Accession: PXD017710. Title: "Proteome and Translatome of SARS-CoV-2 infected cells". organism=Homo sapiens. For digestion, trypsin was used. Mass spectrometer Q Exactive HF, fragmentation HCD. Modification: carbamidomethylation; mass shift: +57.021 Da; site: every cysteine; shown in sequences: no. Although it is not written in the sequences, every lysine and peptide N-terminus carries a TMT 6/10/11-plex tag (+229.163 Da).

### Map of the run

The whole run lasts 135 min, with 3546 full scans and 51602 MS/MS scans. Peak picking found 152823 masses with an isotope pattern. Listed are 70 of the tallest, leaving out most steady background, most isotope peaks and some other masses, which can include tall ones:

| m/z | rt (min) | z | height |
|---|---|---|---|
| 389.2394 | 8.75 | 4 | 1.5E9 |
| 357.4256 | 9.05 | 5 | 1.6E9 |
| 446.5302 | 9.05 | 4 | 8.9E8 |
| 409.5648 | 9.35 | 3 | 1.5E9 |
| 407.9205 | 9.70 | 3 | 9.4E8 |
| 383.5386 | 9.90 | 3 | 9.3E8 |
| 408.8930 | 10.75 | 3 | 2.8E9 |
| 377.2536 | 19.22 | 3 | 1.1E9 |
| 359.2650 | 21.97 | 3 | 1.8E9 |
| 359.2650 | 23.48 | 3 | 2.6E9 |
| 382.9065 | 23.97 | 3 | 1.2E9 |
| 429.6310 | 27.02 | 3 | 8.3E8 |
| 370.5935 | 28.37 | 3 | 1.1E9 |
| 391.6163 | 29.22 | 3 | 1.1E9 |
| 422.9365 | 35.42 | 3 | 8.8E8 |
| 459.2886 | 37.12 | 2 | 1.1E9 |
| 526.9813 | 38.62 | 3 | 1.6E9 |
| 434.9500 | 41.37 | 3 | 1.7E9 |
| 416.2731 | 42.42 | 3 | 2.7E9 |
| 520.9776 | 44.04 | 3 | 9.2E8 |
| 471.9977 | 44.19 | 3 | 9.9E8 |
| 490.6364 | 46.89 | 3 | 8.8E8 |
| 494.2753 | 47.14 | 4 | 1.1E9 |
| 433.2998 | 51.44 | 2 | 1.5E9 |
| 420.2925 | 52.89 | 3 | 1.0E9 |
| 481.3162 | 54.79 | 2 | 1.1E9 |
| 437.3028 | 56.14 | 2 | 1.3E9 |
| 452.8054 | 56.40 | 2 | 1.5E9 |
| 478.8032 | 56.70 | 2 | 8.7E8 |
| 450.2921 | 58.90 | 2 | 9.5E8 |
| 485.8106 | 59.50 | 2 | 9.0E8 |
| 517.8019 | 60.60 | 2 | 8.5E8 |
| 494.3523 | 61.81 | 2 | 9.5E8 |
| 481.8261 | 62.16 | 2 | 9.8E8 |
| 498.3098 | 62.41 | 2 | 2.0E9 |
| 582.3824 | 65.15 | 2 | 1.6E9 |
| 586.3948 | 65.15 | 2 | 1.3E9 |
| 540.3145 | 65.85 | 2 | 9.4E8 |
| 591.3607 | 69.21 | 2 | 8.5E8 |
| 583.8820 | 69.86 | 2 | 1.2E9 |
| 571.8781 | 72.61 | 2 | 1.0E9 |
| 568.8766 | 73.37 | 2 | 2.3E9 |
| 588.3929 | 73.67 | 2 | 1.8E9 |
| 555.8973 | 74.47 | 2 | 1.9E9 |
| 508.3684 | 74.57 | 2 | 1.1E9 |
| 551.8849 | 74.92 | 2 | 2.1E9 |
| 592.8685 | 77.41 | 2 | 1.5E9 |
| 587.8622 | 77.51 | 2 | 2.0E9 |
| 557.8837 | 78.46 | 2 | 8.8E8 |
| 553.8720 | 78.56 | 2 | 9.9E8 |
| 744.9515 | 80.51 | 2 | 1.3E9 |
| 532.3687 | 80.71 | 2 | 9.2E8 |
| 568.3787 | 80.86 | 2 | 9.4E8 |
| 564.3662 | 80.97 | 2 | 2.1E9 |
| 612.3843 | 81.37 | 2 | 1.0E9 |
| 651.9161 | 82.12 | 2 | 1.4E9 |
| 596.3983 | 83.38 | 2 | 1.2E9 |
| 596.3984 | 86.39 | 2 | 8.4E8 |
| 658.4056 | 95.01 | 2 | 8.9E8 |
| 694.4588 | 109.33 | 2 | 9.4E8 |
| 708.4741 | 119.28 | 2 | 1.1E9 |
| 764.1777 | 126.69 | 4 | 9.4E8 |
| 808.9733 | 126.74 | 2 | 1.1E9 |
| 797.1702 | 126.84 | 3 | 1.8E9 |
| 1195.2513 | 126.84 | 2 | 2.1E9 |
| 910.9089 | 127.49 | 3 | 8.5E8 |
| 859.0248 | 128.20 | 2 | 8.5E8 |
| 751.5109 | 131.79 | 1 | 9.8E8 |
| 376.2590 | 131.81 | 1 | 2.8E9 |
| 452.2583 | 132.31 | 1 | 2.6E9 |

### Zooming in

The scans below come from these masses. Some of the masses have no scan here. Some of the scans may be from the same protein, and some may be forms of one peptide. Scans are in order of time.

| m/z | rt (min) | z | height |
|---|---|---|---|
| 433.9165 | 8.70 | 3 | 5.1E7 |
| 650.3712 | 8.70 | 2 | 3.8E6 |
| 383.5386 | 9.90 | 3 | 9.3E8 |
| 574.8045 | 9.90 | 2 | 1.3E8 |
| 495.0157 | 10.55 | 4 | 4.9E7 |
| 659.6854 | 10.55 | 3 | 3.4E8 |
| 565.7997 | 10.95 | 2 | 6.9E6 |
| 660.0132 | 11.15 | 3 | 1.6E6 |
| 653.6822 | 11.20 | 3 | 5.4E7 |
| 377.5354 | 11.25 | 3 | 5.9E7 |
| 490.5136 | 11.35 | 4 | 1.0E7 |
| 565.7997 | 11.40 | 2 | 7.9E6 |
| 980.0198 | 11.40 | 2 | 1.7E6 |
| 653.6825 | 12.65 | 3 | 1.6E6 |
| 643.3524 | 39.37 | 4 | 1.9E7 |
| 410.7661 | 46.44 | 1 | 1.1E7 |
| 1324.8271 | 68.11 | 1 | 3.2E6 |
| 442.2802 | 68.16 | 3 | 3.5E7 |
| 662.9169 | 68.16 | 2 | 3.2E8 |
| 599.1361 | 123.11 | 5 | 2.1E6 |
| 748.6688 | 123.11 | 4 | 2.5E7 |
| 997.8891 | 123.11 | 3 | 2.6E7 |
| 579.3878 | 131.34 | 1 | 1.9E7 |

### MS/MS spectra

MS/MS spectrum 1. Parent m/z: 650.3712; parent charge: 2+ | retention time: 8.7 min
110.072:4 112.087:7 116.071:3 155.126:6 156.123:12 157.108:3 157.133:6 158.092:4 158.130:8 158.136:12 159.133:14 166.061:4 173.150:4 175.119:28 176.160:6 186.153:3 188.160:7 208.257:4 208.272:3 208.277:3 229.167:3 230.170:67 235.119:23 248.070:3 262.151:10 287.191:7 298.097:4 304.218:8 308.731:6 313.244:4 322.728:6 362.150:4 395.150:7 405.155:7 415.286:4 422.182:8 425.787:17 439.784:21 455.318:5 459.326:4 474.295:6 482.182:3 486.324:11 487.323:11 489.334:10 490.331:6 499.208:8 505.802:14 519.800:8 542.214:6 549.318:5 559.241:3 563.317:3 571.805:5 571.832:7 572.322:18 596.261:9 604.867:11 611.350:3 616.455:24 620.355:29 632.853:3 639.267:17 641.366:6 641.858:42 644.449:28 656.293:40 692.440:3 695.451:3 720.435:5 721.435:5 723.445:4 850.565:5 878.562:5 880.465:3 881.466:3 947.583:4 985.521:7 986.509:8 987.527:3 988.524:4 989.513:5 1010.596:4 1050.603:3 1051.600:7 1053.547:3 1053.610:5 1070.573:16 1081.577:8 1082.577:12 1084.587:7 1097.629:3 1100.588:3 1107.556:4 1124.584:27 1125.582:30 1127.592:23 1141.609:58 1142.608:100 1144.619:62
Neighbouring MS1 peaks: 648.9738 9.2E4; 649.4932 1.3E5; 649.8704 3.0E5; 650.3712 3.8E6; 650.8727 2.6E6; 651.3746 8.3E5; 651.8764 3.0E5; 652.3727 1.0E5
Identified fragments:
- 175.119: y1+ +R
- 262.151: y2+ +S
- 422.182: y3+ +C
- 559.241: y4+ +H
- 656.293: y5+ +P
- 287.191: b1+ +G
- 644.449: b2+ +K
- 878.562: b4+ +PH
- 439.784: b4++
- 519.800: b5++ +C
- 563.317: b6++ +S
- 157.108: y1-H2O+
- 158.092: y1-NH3+
- 405.155: y3-NH3+
- 542.214: y4-NH3+
- 639.267: y5-NH3+
- 616.455: a2+
- 850.565: a4+
- 641.366: parent-H2O++
- 641.858: parent-NH3++
- 395.150: internal PHC
- 482.182: internal PHCS
- 110.072: imm. H
- 112.087: imm. R-NH3
- 230.170: cleaved tag
Candidates, best first:
1. GKPHCSR, 99%
From: Large ribosomal subunit protein eL6 (RPL6, Q02878)

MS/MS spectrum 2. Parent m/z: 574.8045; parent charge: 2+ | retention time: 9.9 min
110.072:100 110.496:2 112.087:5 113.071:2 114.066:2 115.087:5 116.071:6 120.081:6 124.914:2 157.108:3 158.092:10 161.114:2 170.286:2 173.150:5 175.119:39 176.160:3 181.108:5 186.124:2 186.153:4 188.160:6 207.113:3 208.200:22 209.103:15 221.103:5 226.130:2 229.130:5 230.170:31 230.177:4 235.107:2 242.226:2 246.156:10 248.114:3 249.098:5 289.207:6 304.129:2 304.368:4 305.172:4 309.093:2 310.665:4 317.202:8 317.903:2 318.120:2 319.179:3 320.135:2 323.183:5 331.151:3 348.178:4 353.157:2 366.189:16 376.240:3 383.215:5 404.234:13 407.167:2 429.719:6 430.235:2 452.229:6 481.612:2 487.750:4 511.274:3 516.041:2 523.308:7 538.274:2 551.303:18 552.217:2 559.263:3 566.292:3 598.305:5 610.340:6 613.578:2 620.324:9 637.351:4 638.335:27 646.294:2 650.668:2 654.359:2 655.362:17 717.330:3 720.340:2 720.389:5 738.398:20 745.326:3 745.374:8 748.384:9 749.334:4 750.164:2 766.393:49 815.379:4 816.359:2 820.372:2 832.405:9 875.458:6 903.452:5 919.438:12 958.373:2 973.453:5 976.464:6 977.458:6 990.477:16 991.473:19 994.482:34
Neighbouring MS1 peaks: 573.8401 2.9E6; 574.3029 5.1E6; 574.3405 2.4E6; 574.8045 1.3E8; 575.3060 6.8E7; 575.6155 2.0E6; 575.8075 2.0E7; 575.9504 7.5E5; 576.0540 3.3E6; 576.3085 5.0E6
Identified fragments:
- 175.119: y1+ +R
- 246.156: y2+ +A
- 383.215: y3+ +H
- 511.274: y4+ +Q
- 598.305: y5+ +S
- 745.374: y6+ +F
- 832.405: y7+ +S
- 317.202: b1+ +S
- 404.234: b2+ +S
- 551.303: b3+ +F
- 638.335: b4+ +S
- 766.393: b5+ +Q
- 903.452: b6+ +H
- 452.229: b6++
- 487.750: b7++ +A
- 157.108: y1-H2O+
- 158.092: y1-NH3+
- 229.130: y2-NH3+
- 366.189: y3-NH3+
- 815.379: y7-NH3+
- 620.324: b4-H2O+
- 748.384: b5-H2O+
- 289.207: a1+
- 376.240: a2+
- 523.308: a3+
- 610.340: a4+
- 738.398: a5+
- 875.458: a6+
- 566.292: parent-NH3++
- 181.108: internal HA-CO
- 207.113: internal SF-CO
- 209.103: internal HA
- 235.107: internal SF
- 353.157: internal SQH
- 110.072: imm. H
- 112.087: imm. R-NH3
- 120.081: imm. F
- 230.170: cleaved tag
Candidates, best first:
1. SSFSQHAR, 99%
From: Prelamin-A/C (LMNA, P02545)

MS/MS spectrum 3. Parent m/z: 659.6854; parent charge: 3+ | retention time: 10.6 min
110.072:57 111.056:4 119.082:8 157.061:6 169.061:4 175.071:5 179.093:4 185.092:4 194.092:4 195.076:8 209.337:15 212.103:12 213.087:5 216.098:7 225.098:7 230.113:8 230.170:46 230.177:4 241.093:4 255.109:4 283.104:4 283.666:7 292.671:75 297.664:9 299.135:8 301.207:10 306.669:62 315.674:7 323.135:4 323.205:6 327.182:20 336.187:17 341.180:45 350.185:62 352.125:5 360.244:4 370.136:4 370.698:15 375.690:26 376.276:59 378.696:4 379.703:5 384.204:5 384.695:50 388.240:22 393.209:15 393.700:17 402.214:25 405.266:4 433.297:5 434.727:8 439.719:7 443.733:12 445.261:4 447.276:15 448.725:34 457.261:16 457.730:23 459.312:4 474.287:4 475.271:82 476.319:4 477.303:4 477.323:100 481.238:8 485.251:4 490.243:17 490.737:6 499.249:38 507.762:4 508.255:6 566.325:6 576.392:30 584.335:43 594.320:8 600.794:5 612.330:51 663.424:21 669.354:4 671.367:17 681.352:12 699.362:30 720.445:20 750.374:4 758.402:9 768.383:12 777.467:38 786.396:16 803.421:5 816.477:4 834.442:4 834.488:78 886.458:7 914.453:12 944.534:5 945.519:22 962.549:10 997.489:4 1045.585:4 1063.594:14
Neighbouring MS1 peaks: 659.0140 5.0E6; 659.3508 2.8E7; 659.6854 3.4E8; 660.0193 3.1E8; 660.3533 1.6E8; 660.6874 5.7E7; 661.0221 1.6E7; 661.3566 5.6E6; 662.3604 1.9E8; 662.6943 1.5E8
Identified fragments:
- 376.276: y1+ +K
- 477.323: y2+ +T
- 576.392: y3+ +V
- 663.424: y4+ +S
- 720.445: y5+ +G
- 777.467: y6+ +G
- 834.488: y7+ +G
- 962.549: y8+ +Q
- 1063.594: y9+ +T
- 301.207: b1+ +A
- 388.240: b2+ +S
- 475.271: b3+ +S
- 612.330: b4+ +H
- 306.669: b4++
- 699.362: b5+ +S
- 350.185: b5++
- 786.396: b6+ +S
- 393.700: b6++
- 914.453: b7+ +Q
- 457.730: b7++
- 508.255: b8++ +T
- 600.794: b10++ +QG
- 459.312: y2-H2O+
- 816.477: y7-H2O+
- 944.534: y8-H2O+
- 945.519: y8-NH3+
- 1045.585: y9-H2O+
- 457.261: b3-H2O+
- 594.320: b4-H2O+
- 297.664: b4-H2O++
- 681.352: b5-H2O+
- 341.180: b5-H2O++
- 768.383: b6-H2O+
- 384.695: b6-H2O++
- 448.725: b7-H2O++
- 997.489: b8-H2O+
- 499.249: b8-H2O++
- 360.244: a2+
- 447.276: a3+
- 584.335: a4+
- 671.367: a5+
- 758.402: a6+
- 886.458: a7+
- 157.061: internal SS-H2O
- 175.071: internal SS
- 212.103: internal QT-H2O
- 216.098: internal SQ
- 225.098: internal SH
- 230.113: internal QT
- 110.072: imm. H
- 230.170: cleaved tag
Candidates, best first:
1. ASSHSSQTQGGGSVTK, 99%
From: Prelamin-A/C (LMNA, P02545)

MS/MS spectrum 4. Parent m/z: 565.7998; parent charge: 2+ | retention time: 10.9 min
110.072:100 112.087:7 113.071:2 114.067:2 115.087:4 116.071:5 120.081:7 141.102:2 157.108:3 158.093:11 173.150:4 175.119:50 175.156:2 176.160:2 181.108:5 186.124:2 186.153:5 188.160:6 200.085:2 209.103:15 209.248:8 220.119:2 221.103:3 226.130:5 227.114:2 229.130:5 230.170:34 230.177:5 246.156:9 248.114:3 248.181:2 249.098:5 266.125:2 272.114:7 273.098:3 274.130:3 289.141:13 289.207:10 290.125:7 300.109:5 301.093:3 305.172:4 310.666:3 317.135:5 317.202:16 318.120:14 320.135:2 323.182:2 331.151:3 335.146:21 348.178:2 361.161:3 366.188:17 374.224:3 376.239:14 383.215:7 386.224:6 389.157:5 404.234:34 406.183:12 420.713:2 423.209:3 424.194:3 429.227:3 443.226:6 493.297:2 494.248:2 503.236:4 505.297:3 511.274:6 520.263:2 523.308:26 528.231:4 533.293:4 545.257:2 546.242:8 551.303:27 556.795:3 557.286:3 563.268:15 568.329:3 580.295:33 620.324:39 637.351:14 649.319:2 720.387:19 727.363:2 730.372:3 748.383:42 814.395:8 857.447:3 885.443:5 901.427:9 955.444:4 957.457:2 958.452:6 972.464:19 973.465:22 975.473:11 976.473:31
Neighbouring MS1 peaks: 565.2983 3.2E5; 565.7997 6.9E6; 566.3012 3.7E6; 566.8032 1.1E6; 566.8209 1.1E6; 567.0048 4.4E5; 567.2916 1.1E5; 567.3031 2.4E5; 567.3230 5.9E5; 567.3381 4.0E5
Compared with scan 2, the neutral mass is about 18.01 Da lighter. The peaks in common include scan 2's b1+, b2+, b3+, y1+, y2+, y3+ and y4+. Moved by the same mass, divided by the ion's charge: that scan's b4+ to 620.324, b5+ to 748.383, b6+ to 885.443, b6++ to 443.226, y5+ to 580.295.
Identified fragments:
- 175.119: y1+ +R
- 246.156: y2+ +A
- 383.215: y3+ +H
- 511.274: y4+ +Q
- 580.295: y5+ +S[-18.0106]
- 727.363: y6+ +F
- 814.395: y7+ +S
- 317.202: b1+ +S
- 404.234: b2+ +S
- 551.303: b3+ +F
- 620.324: b4+ +S[-18.0106]
- 748.383: b5+ +Q
- 885.443: b6+ +H
- 443.226: b6++
- 157.108: y1-H2O+
- 158.093: y1-NH3+
- 229.130: y2-NH3+
- 366.188: y3-NH3+
- 494.248: y4-NH3+
- 563.268: y5-NH3+
- 386.224: b2-H2O+
- 533.293: b3-H2O+
- 730.372: b5-H2O+
- 289.207: a1+
- 376.239: a2+
- 523.308: a3+
- 720.387: a5+
- 857.447: a6+
- 556.795: parent-H2O++
- 557.286: parent-NH3++
- 181.108: internal HA-CO
- 209.103: internal HA
- 266.125: internal QH
- 317.135: internal S[-18.0106]QH-H2O
- 335.146: internal S[-18.0106]QH
- 406.183: internal S[-18.0106]QHA
- 110.072: imm. H
- 112.087: imm. R-NH3
- 120.081: imm. F
- 230.170: cleaved tag
Candidates, best first:
1. SSFS[-18.0106]QHAR, 90%
From: Prelamin-A/C (LMNA, P02545)

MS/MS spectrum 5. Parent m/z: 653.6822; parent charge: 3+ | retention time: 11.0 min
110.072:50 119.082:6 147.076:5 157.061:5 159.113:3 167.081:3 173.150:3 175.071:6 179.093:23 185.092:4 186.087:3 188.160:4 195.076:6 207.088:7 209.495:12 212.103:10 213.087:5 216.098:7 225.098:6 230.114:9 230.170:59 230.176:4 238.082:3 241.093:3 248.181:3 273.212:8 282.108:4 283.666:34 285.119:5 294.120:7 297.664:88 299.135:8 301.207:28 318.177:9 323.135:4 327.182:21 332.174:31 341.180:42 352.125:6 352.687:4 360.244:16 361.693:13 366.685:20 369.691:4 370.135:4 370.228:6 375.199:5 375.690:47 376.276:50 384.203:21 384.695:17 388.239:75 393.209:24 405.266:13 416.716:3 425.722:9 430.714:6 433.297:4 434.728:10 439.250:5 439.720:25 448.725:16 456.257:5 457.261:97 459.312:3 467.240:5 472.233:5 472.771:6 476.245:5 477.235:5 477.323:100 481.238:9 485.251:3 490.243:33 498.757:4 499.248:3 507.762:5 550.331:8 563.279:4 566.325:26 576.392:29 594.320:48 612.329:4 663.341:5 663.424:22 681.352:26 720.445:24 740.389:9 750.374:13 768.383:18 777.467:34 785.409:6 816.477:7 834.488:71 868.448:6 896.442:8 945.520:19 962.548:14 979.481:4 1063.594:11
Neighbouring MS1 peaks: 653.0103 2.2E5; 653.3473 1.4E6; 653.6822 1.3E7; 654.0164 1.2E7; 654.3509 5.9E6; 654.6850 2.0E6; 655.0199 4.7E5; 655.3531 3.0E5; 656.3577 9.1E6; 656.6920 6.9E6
Compared with scan 3, this peptide measures about 18.01 Da lighter. The peaks in common include scan 3's y2+, y3+, y4+, y5+, y6+, y7+, y8+ and y9+. Moved by the same mass, divided by the ion's charge: scan 3's b3+ to 457.261, b4+ to 594.320, b4++ to 297.664, b5+ to 681.352, b5++ to 341.180.
Identified fragments:
- 376.276: y1+ +K
- 477.323: y2+ +T
- 576.392: y3+ +V
- 663.424: y4+ +S
- 720.445: y5+ +G
- 777.467: y6+ +G
- 834.488: y7+ +G
- 962.548: y8+ +Q
- 1063.594: y9+ +T
- 301.207: b1+ +A
- 388.239: b2+ +S
- 457.261: b3+ +S[-18.0106]
- 594.320: b4+ +H
- 297.664: b4++
- 681.352: b5+ +S
- 341.180: b5++
- 768.383: b6+ +S
- 384.695: b6++
- 896.442: b7+ +Q
- 448.725: b7++
- 499.248: b8++ +T
- 563.279: b9++ +Q
- 459.312: y2-H2O+
- 816.477: y7-H2O+
- 945.520: y8-NH3+
- 472.771: y8-H2O++
- 370.228: b2-H2O+
- 439.250: b3-H2O+
- 663.341: b5-H2O+
- 332.174: b5-H2O++
- 750.374: b6-H2O+
- 375.690: b6-H2O++
- 439.720: b7-H2O++
- 979.481: b8-H2O+
- 490.243: b8-H2O++
- 273.212: a1+
- 360.244: a2+
- 566.325: a4+
- 740.389: a6+
- 868.448: a7+
- 147.076: internal SS-CO
- 157.061: internal SS[-18.0106]
- 175.071: internal SS
- 179.093: internal S[-18.0106]H-CO
- 186.087: internal QG
- 207.088: internal S[-18.0106]H
- 212.103: internal QT-H2O
- 216.098: internal SQ
- 225.098: internal HS
- 230.114: internal QT
- 294.120: internal SS[-18.0106]H
- 110.072: imm. H
- 230.170: cleaved tag
Candidates, best first:
1. ASS[-18.0106]HSSQTQGGGSVTK, 70%
2. AS[-18.0106]SHSSQTQGGGSVTK, 15%
These differ only in where the modification sits.
From: Prelamin-A/C (LMNA, P02545)

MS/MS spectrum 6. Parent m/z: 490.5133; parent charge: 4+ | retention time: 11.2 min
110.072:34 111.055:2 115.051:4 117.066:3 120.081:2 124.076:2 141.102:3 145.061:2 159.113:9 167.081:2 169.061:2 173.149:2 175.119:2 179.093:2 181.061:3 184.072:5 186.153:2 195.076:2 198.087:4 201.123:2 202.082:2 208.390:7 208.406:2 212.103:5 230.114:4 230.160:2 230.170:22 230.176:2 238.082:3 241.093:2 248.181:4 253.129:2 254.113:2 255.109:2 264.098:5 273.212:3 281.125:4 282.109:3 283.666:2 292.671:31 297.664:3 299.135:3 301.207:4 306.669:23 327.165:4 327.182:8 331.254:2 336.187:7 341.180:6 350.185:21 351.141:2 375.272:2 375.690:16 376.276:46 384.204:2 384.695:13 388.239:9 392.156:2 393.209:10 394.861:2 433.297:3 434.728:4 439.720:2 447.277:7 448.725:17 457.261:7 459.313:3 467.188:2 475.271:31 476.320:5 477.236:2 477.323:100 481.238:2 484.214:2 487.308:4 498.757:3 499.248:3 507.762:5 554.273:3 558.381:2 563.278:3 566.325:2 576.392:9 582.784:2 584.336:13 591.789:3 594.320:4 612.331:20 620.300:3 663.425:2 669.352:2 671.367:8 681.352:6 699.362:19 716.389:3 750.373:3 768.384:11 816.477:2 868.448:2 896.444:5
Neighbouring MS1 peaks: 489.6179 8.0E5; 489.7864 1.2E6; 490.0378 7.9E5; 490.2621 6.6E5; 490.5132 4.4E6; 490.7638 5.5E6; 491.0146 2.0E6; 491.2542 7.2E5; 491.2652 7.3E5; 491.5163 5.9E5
Compared with scan 3, this peptide measures about 18.01 Da lighter. Recurring here: scan 3's b4+, b4++, b5+, b5++, y1+, y2+, y3+ and y4+. Shifted by that mass, divided by the ion's charge: that scan's b6+ to 768.384, b6++ to 384.695, b7+ to 896.444, b7++ to 448.725, b8++ to 499.248.
Identified fragments:
- 376.276: y1+ +K
- 477.323: y2+ +T
- 576.392: y3+ +V
- 663.425: y4+ +S
- 301.207: b1+ +A
- 388.239: b2+ +S
- 475.271: b3+ +S
- 612.331: b4+ +H
- 306.669: b4++
- 699.362: b5+ +S
- 350.185: b5++
- 768.384: b6+ +S[-18.0106]
- 384.695: b6++
- 896.444: b7+ +Q
- 448.725: b7++
- 499.248: b8++ +T
- 563.278: b9++ +Q
- 591.789: b10++ +G
- 620.300: b11++ +G
- 459.313: y2-H2O+
- 230.160: y2-H2O++
- 558.381: y3-H2O+
- 816.477: y7-H2O+
- 457.261: b3-H2O+
- 594.320: b4-H2O+
- 297.664: b4-H2O++
- 681.352: b5-H2O+
- 341.180: b5-H2O++
- 750.373: b6-H2O+
- 375.690: b6-H2O++
- 439.720: b7-H2O++
- 554.273: b9-H2O++
- 582.784: b10-H2O++
- 273.212: a1+
- 447.277: a3+
- 584.336: a4+
- 671.367: a5+
- 868.448: a7+
- 115.051: internal GG
- 117.066: internal GS-CO
- 145.061: internal GS
- 184.072: internal GGS-H2O
- 198.087: internal S[-18.0106]Q
- 201.123: internal VT
- 202.082: internal GGS
- 212.103: internal QT-H2O
- 230.114: internal QT
- 281.125: internal S[-18.0106]QT-H2O
- 299.135: internal S[-18.0106]QT
- 110.072: imm. H
- 230.170: cleaved tag
Candidates, best first:
1. ASSHSS[-18.0106]QTQGGGSVTK, 75%
2. ASSHS[-18.0106]SQTQGGGSVTK, 15%
These differ only in where the modification sits.
From: Prelamin-A/C (LMNA, P02545)

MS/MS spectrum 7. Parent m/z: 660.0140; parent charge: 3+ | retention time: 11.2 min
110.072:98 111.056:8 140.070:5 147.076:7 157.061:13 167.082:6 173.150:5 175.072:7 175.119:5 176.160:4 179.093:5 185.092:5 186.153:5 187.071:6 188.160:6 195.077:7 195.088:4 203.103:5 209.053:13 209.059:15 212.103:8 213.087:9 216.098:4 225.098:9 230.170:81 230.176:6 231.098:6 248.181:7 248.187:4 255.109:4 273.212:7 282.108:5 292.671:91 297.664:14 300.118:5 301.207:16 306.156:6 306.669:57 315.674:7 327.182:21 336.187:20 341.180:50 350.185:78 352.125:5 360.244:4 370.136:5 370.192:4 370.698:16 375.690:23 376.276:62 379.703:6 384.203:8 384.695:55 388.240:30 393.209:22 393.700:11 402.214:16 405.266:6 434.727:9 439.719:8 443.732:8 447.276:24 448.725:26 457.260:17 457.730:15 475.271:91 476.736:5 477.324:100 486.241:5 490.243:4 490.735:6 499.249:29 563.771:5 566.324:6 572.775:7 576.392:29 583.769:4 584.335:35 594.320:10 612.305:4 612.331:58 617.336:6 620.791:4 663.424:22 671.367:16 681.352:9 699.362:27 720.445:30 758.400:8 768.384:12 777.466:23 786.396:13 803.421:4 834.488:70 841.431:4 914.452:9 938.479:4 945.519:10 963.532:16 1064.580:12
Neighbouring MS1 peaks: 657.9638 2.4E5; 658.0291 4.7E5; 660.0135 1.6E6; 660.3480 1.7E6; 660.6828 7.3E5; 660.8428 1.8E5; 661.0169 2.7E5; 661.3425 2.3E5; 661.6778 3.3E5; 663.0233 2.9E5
Relative to scan 3, the neutral mass is about 0.99 Da heavier. Recurring here: that scan's b7++, y1+, y2+, y3+, y4+, y5+, y6+ and y7+. Moved by the same mass: scan 3's y8+ to 963.532, y9+ to 1064.580.
Identified fragments:
- 376.276: y1+ +K
- 477.324: y2+ +T
- 576.392: y3+ +V
- 663.424: y4+ +S
- 720.445: y5+ +G
- 777.466: y6+ +G
- 834.488: y7+ +G
- 963.532: y8+ +Q[+0.9840]
- 1064.580: y9+ +T
- 301.207: b1+ +A
- 388.240: b2+ +S
- 475.271: b3+ +S
- 612.331: b4+ +H
- 306.669: b4++
- 699.362: b5+ +S
- 350.185: b5++
- 786.396: b6+ +S
- 393.700: b6++
- 914.452: b7+ +Q
- 457.730: b7++
- 572.775: b9++ +TQ[+0.9840]
- 945.519: y8-H2O+
- 457.260: b3-H2O+
- 594.320: b4-H2O+
- 297.664: b4-H2O++
- 681.352: b5-H2O+
- 341.180: b5-H2O++
- 768.384: b6-H2O+
- 384.695: b6-H2O++
- 448.725: b7-H2O++
- 499.249: b8-H2O++
- 563.771: b9-H2O++
- 620.791: b11-H2O++
- 273.212: a1+
- 360.244: a2+
- 447.276: a3+
- 584.335: a4+
- 671.367: a5+
- 758.400: a6+
- 147.076: internal SS-CO
- 157.061: internal SS-H2O
- 175.072: internal SS
- 187.071: internal Q[+0.9840]G
- 203.103: internal TQ[+0.9840]-CO
- 213.087: internal TQ[+0.9840]-H2O
- 216.098: internal SQ
- 225.098: internal SH
- 231.098: internal TQ[+0.9840]
- 110.072: imm. H
- 230.170: cleaved tag
Candidates, best first:
1. ASSHSSQTQ[+0.9840]GGGSVTK, 99%
From: Prelamin-A/C (LMNA, P02545)

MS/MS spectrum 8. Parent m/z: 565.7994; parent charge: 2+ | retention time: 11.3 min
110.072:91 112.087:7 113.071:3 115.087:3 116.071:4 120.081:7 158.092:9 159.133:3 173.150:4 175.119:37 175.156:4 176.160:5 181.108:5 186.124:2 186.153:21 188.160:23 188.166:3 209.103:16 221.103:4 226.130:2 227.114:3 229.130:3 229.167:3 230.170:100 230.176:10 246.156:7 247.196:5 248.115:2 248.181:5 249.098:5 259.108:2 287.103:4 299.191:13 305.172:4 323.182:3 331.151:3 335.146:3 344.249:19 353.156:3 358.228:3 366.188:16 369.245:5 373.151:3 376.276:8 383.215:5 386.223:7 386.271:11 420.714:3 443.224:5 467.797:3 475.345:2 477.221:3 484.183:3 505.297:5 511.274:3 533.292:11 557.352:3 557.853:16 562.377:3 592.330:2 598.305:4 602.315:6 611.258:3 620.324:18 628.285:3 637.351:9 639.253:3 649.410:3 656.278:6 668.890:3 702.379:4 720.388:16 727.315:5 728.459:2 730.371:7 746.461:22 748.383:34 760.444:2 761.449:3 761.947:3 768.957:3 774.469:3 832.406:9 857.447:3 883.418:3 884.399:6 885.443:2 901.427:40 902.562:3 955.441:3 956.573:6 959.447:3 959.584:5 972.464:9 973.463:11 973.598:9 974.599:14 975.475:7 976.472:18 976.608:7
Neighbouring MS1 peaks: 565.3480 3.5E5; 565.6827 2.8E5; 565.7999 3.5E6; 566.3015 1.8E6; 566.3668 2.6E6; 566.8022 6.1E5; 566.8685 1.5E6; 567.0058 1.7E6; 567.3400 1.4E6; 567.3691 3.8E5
The same precursor as scan 4 and at about the same time. A modification may sit on another residue here, which would move the fragments between the two sites. Recurring here: scan 4's b4+, b5+, b6+, b6++, y1+, y2+, y3+ and y4+.
Identified fragments:
- 175.119: y1+ +R
- 246.156: y2+ +A
- 383.215: y3+ +H
- 511.274: y4+ +Q
- 598.305: y5+ +S
- 832.406: y7+ +SF
- 299.191: b1+ +S[-18.0106]
- 386.223: b2+ +S
- 533.292: b3+ +F
- 620.324: b4+ +S
- 748.383: b5+ +Q
- 885.443: b6+ +H
- 443.224: b6++
- 158.092: y1-NH3+
- 229.130: y2-NH3+
- 366.188: y3-NH3+
- 602.315: b4-H2O+
- 730.371: b5-H2O+
- 358.228: a2+
- 505.297: a3+
- 592.330: a4+
- 720.388: a5+
- 857.447: a6+
- 335.146: internal SQH-H2O
- 353.156: internal SQH
- 110.072: imm. H
- 112.087: imm. R-NH3
- 120.081: imm. F
- 230.170: cleaved tag
Candidates, best first:
1. S[-18.0106]SFSQHAR, 90%
From: Prelamin-A/C (LMNA, P02545)

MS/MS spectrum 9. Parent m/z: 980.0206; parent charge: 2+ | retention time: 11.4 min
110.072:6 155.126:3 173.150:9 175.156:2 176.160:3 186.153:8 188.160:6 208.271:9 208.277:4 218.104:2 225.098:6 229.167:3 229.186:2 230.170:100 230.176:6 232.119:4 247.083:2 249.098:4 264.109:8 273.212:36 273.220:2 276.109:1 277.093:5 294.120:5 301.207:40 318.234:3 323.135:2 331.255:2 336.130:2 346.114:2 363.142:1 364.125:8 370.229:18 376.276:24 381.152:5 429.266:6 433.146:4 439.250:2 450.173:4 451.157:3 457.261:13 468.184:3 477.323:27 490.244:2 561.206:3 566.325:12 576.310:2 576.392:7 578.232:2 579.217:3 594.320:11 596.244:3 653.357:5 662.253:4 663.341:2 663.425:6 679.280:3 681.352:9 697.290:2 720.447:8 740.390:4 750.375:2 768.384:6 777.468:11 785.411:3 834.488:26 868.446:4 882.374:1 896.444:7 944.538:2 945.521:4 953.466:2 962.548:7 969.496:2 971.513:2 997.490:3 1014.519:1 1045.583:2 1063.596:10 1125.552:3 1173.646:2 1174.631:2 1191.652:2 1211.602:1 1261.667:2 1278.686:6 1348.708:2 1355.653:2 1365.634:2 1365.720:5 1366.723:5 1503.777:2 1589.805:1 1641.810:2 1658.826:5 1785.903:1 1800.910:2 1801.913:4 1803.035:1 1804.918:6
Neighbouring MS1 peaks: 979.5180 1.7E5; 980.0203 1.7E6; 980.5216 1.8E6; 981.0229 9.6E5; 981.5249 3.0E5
Relative to scan 3, this peptide measures about 18.01 Da lighter. Recurring here: scan 3's y2+, y3+, y4+, y5+, y6+, y7+, y8+ and y9+. Shifted by that mass: that scan's b2+ to 370.229, b3+ to 457.261, b4+ to 594.320, b5+ to 681.352, b6+ to 768.384.
Identified fragments:
- 376.276: y1+ +K
- 477.323: y2+ +T
- 576.392: y3+ +V
- 663.425: y4+ +S
- 720.447: y5+ +G
- 777.468: y6+ +G
- 834.488: y7+ +G
- 962.548: y8+ +Q
- 1063.596: y9+ +T
- 1191.652: y10+ +Q
- 1278.686: y11+ +S
- 1365.720: y12+ +S
- 1589.805: y14+ +SH
- 1658.826: y15+ +S[-18.0106]
- 301.207: b1+ +A
- 370.229: b2+ +S[-18.0106]
- 457.261: b3+ +S
- 594.320: b4+ +H
- 681.352: b5+ +S
- 768.384: b6+ +S
- 896.444: b7+ +Q
- 997.490: b8+ +T
- 1125.552: b9+ +Q
- 944.538: y8-H2O+
- 945.521: y8-NH3+
- 1045.583: y9-H2O+
- 1173.646: y10-H2O+
- 1174.631: y10-NH3+
- 1261.667: y11-NH3+
- 1641.810: y15-NH3+
- 439.250: b3-H2O+
- 576.310: b4-H2O+
- 663.341: b5-H2O+
- 750.375: b6-H2O+
- 490.244: b8-H2O++
- 1365.634: b13-H2O+
- 273.212: a1+
- 429.266: a3+
- 566.325: a4+
- 653.357: a5+
- 740.390: a6+
- 868.446: a7+
- 969.496: a8+
- 971.513: parent-NH3++
- 225.098: internal SH
- 276.109: internal S[-18.0106]SH-H2O
- 294.120: internal S[-18.0106]SH
- 381.152: internal S[-18.0106]SHS
- 110.072: imm. H
- 230.170: cleaved tag
- 1366.723: y12+ 13C
Candidates, best first:
1. AS[-18.0106]SHSSQTQGGGSVTK, 85%
From: Prelamin-A/C (LMNA, P02545)

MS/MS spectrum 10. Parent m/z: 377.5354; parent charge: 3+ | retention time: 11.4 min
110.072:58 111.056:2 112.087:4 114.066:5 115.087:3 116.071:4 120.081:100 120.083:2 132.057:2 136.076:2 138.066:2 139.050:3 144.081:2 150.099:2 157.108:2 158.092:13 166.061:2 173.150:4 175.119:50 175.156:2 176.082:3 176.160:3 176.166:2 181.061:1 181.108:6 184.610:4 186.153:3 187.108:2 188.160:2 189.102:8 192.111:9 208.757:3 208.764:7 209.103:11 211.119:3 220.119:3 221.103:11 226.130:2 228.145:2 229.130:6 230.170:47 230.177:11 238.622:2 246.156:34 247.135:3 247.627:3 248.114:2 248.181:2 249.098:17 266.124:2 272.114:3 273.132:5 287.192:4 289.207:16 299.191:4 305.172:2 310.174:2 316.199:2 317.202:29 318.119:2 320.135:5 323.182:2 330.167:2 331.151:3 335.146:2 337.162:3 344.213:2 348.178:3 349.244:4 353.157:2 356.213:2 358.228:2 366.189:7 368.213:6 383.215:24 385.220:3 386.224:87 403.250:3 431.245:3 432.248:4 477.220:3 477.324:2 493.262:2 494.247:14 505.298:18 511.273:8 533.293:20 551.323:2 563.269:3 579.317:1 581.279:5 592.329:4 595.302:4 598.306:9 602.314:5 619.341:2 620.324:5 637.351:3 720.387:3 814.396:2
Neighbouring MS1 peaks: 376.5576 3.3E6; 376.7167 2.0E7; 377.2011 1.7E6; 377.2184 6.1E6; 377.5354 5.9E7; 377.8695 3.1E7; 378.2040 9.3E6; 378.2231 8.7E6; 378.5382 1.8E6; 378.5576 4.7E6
The same neutral mass as scan 8, in a different charge state and at about the same time. A modification may sit on another residue here, which would move the fragments between the two sites. Shared peaks include scan 8's b2+, b3+, b4+, y1+, y2+, y3+, y4+ and y5+.
Identified fragments:
- 175.119: y1+ +R
- 246.156: y2+ +A
- 383.215: y3+ +H
- 192.111: y3++
- 511.273: y4+ +Q
- 598.306: y5+ +S
- 814.396: y7+ +S[-18.0106]F
- 317.202: b1+ +S
- 386.224: b2+ +S[-18.0106]
- 533.293: b3+ +F
- 620.324: b4+ +S
- 157.108: y1-H2O+
- 158.092: y1-NH3+
- 228.145: y2-H2O+
- 229.130: y2-NH3+
- 366.189: y3-NH3+
- 493.262: y4-H2O+
- 494.247: y4-NH3+
- 247.627: y4-NH3++
- 581.279: y5-NH3+
- 368.213: b2-H2O+
- 602.314: b4-H2O+
- 289.207: a1+
- 358.228: a2+
- 505.298: a3+
- 592.329: a4+
- 181.108: internal HA-CO
- 209.103: internal HA
- 266.124: internal QH
- 335.146: internal SQH-H2O
- 337.162: internal QHA
- 353.157: internal SQH
- 110.072: imm. H
- 112.087: imm. R-NH3
- 120.081: imm. F
- 230.170: cleaved tag
Candidates, best first:
1. SS[-18.0106]FSQHAR, 85%
2. S[-18.0106]SFSQHAR, 5%
These differ only in where the modification sits.
From: Prelamin-A/C (LMNA, P02545)

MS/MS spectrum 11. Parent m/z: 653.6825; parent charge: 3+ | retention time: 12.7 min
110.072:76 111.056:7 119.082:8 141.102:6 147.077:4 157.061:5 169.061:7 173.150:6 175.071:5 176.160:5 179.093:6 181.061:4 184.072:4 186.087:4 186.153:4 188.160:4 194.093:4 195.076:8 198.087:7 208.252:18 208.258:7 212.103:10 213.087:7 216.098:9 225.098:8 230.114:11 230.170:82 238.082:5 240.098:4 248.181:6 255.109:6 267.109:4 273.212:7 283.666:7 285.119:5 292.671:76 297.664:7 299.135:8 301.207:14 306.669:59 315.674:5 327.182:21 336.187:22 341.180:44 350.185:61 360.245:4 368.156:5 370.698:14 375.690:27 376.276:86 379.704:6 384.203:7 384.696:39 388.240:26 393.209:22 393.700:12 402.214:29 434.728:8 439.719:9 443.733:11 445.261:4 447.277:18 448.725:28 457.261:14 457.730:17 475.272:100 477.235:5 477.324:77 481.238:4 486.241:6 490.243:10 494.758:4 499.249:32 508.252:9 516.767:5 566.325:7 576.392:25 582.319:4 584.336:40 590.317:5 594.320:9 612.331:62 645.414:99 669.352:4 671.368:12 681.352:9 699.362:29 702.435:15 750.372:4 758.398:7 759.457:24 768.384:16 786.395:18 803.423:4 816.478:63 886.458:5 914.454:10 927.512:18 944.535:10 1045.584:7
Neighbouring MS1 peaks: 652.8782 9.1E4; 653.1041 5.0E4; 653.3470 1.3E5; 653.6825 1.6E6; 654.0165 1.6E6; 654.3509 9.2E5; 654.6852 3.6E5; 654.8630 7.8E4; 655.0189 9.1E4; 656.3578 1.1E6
Same neutral mass as scan 9, in a different charge state. A modification may sit on another residue here, which would move the fragments between the two sites. The peaks in common include that scan's b1+, y1+, y2+ and y3+.
Identified fragments:
- 376.276: y1+ +K
- 477.324: y2+ +T
- 576.392: y3+ +V
- 645.414: y4+ +S[-18.0106]
- 702.435: y5+ +G
- 759.457: y6+ +G
- 816.478: y7+ +G
- 944.535: y8+ +Q
- 1045.584: y9+ +T
- 301.207: b1+ +A
- 388.240: b2+ +S
- 475.272: b3+ +S
- 612.331: b4+ +H
- 306.669: b4++
- 699.362: b5+ +S
- 350.185: b5++
- 786.395: b6+ +S
- 393.700: b6++
- 914.454: b7+ +Q
- 457.730: b7++
- 508.252: b8++ +T
- 927.512: y8-NH3+
- 457.261: b3-H2O+
- 594.320: b4-H2O+
- 297.664: b4-H2O++
- 681.352: b5-H2O+
- 341.180: b5-H2O++
- 768.384: b6-H2O+
- 384.696: b6-H2O++
- 448.725: b7-H2O++
- 499.249: b8-H2O++
- 273.212: a1+
- 360.245: a2+
- 447.277: a3+
- 584.336: a4+
- 671.368: a5+
- 758.398: a6+
- 886.458: a7+
- 147.077: internal SS-CO
- 157.061: internal SS-H2O
- 175.071: internal SS
- 184.072: internal GGS[-18.0106]
- 186.087: internal QG
- 198.087: internal SQ-H2O
- 212.103: internal QT-H2O
- 216.098: internal SQ
- 225.098: internal SH
- 230.114: internal QT
- 110.072: imm. H
- 230.170: cleaved tag
Candidates, best first:
1. ASSHSSQTQGGGS[-18.0106]VTK, 90%
From: Prelamin-A/C (LMNA, P02545)

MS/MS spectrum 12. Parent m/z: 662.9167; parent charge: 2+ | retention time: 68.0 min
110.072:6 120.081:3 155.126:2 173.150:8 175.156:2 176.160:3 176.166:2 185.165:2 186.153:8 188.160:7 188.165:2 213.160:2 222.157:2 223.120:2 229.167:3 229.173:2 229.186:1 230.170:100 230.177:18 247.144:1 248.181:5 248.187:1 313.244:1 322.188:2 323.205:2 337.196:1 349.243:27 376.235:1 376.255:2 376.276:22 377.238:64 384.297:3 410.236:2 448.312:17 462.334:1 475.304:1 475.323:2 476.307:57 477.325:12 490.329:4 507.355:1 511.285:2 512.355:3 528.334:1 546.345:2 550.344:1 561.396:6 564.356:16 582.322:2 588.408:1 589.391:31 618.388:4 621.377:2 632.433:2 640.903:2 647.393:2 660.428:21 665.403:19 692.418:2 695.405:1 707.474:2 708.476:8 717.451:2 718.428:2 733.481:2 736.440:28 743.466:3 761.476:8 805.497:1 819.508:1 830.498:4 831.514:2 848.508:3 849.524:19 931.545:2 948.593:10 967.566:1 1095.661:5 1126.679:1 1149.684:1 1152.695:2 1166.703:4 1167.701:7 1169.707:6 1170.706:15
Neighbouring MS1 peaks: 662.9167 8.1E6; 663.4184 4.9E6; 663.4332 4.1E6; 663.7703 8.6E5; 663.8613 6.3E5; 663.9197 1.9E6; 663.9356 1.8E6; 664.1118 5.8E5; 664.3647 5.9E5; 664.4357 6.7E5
Identified fragments:
- 376.276: y1+ +K
- 477.325: y2+ +T
- 564.356: y3+ +S
- 665.403: y4+ +T
- 736.440: y5+ +A
- 849.524: y6+ +I
- 948.593: y7+ +V
- 377.238: b1+ +F
- 476.307: b2+ +V
- 589.391: b3+ +I
- 660.428: b4+ +A
- 761.476: b5+ +T
- 848.508: b6+ +S
- 546.345: y3-H2O+
- 647.393: y4-H2O+
- 718.428: y5-H2O+
- 831.514: y6-H2O+
- 743.466: b5-H2O+
- 830.498: b6-H2O+
- 931.545: b7-H2O+
- 349.243: a1+
- 448.312: a2+
- 561.396: a3+
- 632.433: a4+
- 733.481: a5+
- 185.165: internal VI-CO
- 213.160: internal VI
- 120.081: imm. F
- 230.170: cleaved tag
Candidates, best first:
1. FVIATSTK, 99%
From: Large ribosomal subunit protein eL6 (RPL6, Q02878)

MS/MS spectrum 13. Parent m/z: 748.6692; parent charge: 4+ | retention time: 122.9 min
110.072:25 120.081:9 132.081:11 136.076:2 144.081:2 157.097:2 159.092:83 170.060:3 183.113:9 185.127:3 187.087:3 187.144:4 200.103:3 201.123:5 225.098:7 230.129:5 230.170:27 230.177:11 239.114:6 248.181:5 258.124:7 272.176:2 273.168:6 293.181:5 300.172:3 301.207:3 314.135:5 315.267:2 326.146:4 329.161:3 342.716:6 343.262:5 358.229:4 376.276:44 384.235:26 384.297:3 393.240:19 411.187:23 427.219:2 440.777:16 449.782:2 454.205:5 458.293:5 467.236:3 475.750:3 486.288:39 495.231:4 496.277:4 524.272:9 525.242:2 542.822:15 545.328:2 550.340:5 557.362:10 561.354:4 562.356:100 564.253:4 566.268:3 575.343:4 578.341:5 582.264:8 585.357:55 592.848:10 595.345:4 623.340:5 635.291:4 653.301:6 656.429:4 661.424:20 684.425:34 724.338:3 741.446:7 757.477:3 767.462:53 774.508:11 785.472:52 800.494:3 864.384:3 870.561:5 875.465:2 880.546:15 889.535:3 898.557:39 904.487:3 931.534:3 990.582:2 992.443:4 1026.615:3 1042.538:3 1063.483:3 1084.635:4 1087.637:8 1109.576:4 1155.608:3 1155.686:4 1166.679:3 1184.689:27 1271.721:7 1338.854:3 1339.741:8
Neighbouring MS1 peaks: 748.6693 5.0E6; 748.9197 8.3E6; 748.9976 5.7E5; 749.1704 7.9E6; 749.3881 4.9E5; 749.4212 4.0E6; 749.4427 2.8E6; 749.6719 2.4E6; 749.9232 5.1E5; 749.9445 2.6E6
Identified fragments:
- 376.276: y1+ +K
- 562.356: y2+ +W
- 661.424: y3+ +V
- 774.508: y4+ +L
- 889.535: y5+ +D
- 990.582: y6+ +T
- 1087.637: y7+ +P
- 1184.689: y8+ +P
- 592.848: y8++
- 1271.721: y9+ +S
- 301.207: b1+ +A
- 358.229: b2+ +G
- 486.288: b3+ +Q
- 585.357: b4+ +V
- 684.425: b5+ +V
- 785.472: b6+ +T
- 898.557: b7+ +I
- 1084.635: b8+ +W
- 904.487: b17++
- 1109.576: b21++
- 545.328: y2-NH3+
- 273.168: y2-NH3++
- 757.477: y4-NH3+
- 1166.679: y8-H2O+
- 767.462: b6-H2O+
- 880.546: b7-H2O+
- 458.293: a3+
- 557.362: a4+
- 656.429: a5+
- 870.561: a7+
- 183.113: internal VT-H2O
- 200.103: internal AAG
- 201.123: internal VT
- 225.098: internal HS
- 230.129: internal WA-CO
- 239.114: internal TH
- 258.124: internal WA
- 272.176: internal IW-CO
- 300.172: internal IW
- 314.135: internal PTD
- 326.146: internal THS
- 329.161: internal WAA
- 411.187: internal PPTD
- 427.219: internal PTDL
- 524.272: internal PPTDL
- 623.340: internal PPTDLV
- 110.072: imm. H
- 159.092: imm. W
- 230.170: cleaved tag
Candidates, best first:
1. AGQVVTIWAAGAGATHSPPTDLVWK, 99%
From: Prelamin-A/C (LMNA, P02545)

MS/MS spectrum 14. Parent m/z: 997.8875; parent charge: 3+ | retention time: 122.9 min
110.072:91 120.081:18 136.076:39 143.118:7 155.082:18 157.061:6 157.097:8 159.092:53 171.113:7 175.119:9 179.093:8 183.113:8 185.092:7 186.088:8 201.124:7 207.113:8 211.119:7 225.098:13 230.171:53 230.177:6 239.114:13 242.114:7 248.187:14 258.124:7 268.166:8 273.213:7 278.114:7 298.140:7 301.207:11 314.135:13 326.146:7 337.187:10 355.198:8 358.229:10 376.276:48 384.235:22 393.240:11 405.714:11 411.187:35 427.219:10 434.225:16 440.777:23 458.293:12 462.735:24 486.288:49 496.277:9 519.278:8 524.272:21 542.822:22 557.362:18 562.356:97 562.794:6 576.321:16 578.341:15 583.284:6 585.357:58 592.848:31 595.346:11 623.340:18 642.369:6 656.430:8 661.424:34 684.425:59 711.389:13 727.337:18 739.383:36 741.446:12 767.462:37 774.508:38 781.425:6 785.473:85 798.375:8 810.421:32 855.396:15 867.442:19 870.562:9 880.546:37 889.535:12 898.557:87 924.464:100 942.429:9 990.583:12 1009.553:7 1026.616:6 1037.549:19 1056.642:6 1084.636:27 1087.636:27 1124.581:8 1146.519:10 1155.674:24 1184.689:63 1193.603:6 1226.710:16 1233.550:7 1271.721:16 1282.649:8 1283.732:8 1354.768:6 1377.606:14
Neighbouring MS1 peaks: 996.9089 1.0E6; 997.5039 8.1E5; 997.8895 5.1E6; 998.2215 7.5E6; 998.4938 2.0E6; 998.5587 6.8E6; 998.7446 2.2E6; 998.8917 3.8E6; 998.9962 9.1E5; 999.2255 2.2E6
Same neutral mass as scan 13, in a different charge state and at about the same time. Recurring here: that scan's y3+, y4+, y5+, y6+, y7+, y8+, y8++ and y9+.
Identified fragments:
- 376.276: y1+ +K
- 562.356: y2+ +W
- 661.424: y3+ +V
- 774.508: y4+ +L
- 889.535: y5+ +D
- 990.583: y6+ +T
- 1087.636: y7+ +P
- 1184.689: y8+ +P
- 592.848: y8++
- 1271.721: y9+ +S
- 301.207: b1+ +A
- 358.229: b2+ +G
- 486.288: b3+ +Q
- 585.357: b4+ +V
- 684.425: b5+ +V
- 785.473: b6+ +T
- 898.557: b7+ +I
- 1084.636: b8+ +W
- 1155.674: b9+ +A
- 1226.710: b10+ +A
- 1283.732: b11+ +G
- 1354.768: b12+ +A
- 767.462: b6-H2O+
- 880.546: b7-H2O+
- 273.213: a1+
- 458.293: a3+
- 557.362: a4+
- 656.430: a5+
- 870.562: a7+
- 1056.642: a8+
- 157.097: internal SP-CO
- 183.113: internal VT-H2O
- 185.092: internal SP
- 186.088: internal GQ
- 201.124: internal VT
- 211.119: internal TH-CO
- 225.098: internal HS
- 239.114: internal TH
- 258.124: internal WA
- 314.135: internal PTD
- 326.146: internal THS
- 411.187: internal PPTD
- 427.219: internal PTDL
- 524.272: internal PPTDL
- 623.340: internal PPTDLV
- 110.072: imm. H
- 159.092: imm. W
- 230.171: cleaved tag
Candidates, best first:
1. AGQVVTIWAAGAGATHSPPTDLVWK, 99%
From: Prelamin-A/C (LMNA, P02545)

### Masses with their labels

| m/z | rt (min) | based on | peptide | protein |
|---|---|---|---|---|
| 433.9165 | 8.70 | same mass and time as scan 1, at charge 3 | GKPHCSR | RPL6 |
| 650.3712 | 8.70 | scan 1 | GKPHCSR | RPL6 |
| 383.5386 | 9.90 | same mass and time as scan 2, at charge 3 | SSFSQHAR | LMNA |
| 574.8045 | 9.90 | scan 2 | SSFSQHAR | LMNA |
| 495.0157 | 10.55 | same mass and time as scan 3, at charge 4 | ASSHSSQTQGGGSVTK | LMNA |
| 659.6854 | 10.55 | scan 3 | ASSHSSQTQGGGSVTK | LMNA |
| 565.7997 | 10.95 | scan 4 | SSFS[-18.0106]QHAR | LMNA |
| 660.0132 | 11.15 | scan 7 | ASSHSSQTQ[+0.9840]GGGSVTK | LMNA |
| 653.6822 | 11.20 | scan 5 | ASS[-18.0106]HSSQTQGGGSVTK (site uncertain) | LMNA |
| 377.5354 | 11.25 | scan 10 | SS[-18.0106]FSQHAR (site uncertain) | LMNA |
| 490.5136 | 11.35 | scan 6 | ASSHSS[-18.0106]QTQGGGSVTK (site uncertain) | LMNA |
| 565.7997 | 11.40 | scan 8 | S[-18.0106]SFSQHAR | LMNA |
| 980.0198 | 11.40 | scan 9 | AS[-18.0106]SHSSQTQGGGSVTK | LMNA |
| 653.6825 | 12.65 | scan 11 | ASSHSSQTQGGGS[-18.0106]VTK | LMNA |
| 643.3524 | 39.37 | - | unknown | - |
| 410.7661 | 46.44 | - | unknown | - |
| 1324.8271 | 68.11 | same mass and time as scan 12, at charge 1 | FVIATSTK | RPL6 |
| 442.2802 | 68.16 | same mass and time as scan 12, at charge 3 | FVIATSTK | RPL6 |
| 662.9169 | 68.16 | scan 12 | FVIATSTK | RPL6 |
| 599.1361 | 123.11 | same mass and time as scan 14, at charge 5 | AGQVVTIWAAGAGATHSPPTDLVWK | LMNA |
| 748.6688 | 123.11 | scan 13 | AGQVVTIWAAGAGATHSPPTDLVWK | LMNA |
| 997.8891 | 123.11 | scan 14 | AGQVVTIWAAGAGATHSPPTDLVWK | LMNA |
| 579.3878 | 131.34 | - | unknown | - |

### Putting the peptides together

- Scans 1 and 12: 2 peptides of Large ribosomal subunit protein eL6 (RPL6, Q02878). These scans cover residues 40-46 and 193-200 of its 288 residues.
- Scans 2, 3, 4, 5, 6, 7, 8, 9, 10, 11, 13 and 14: 3 peptides of Prelamin-A/C (LMNA, P02545). These scans cover residues 402-417, 428-435 and 491-515 of its 664 residues.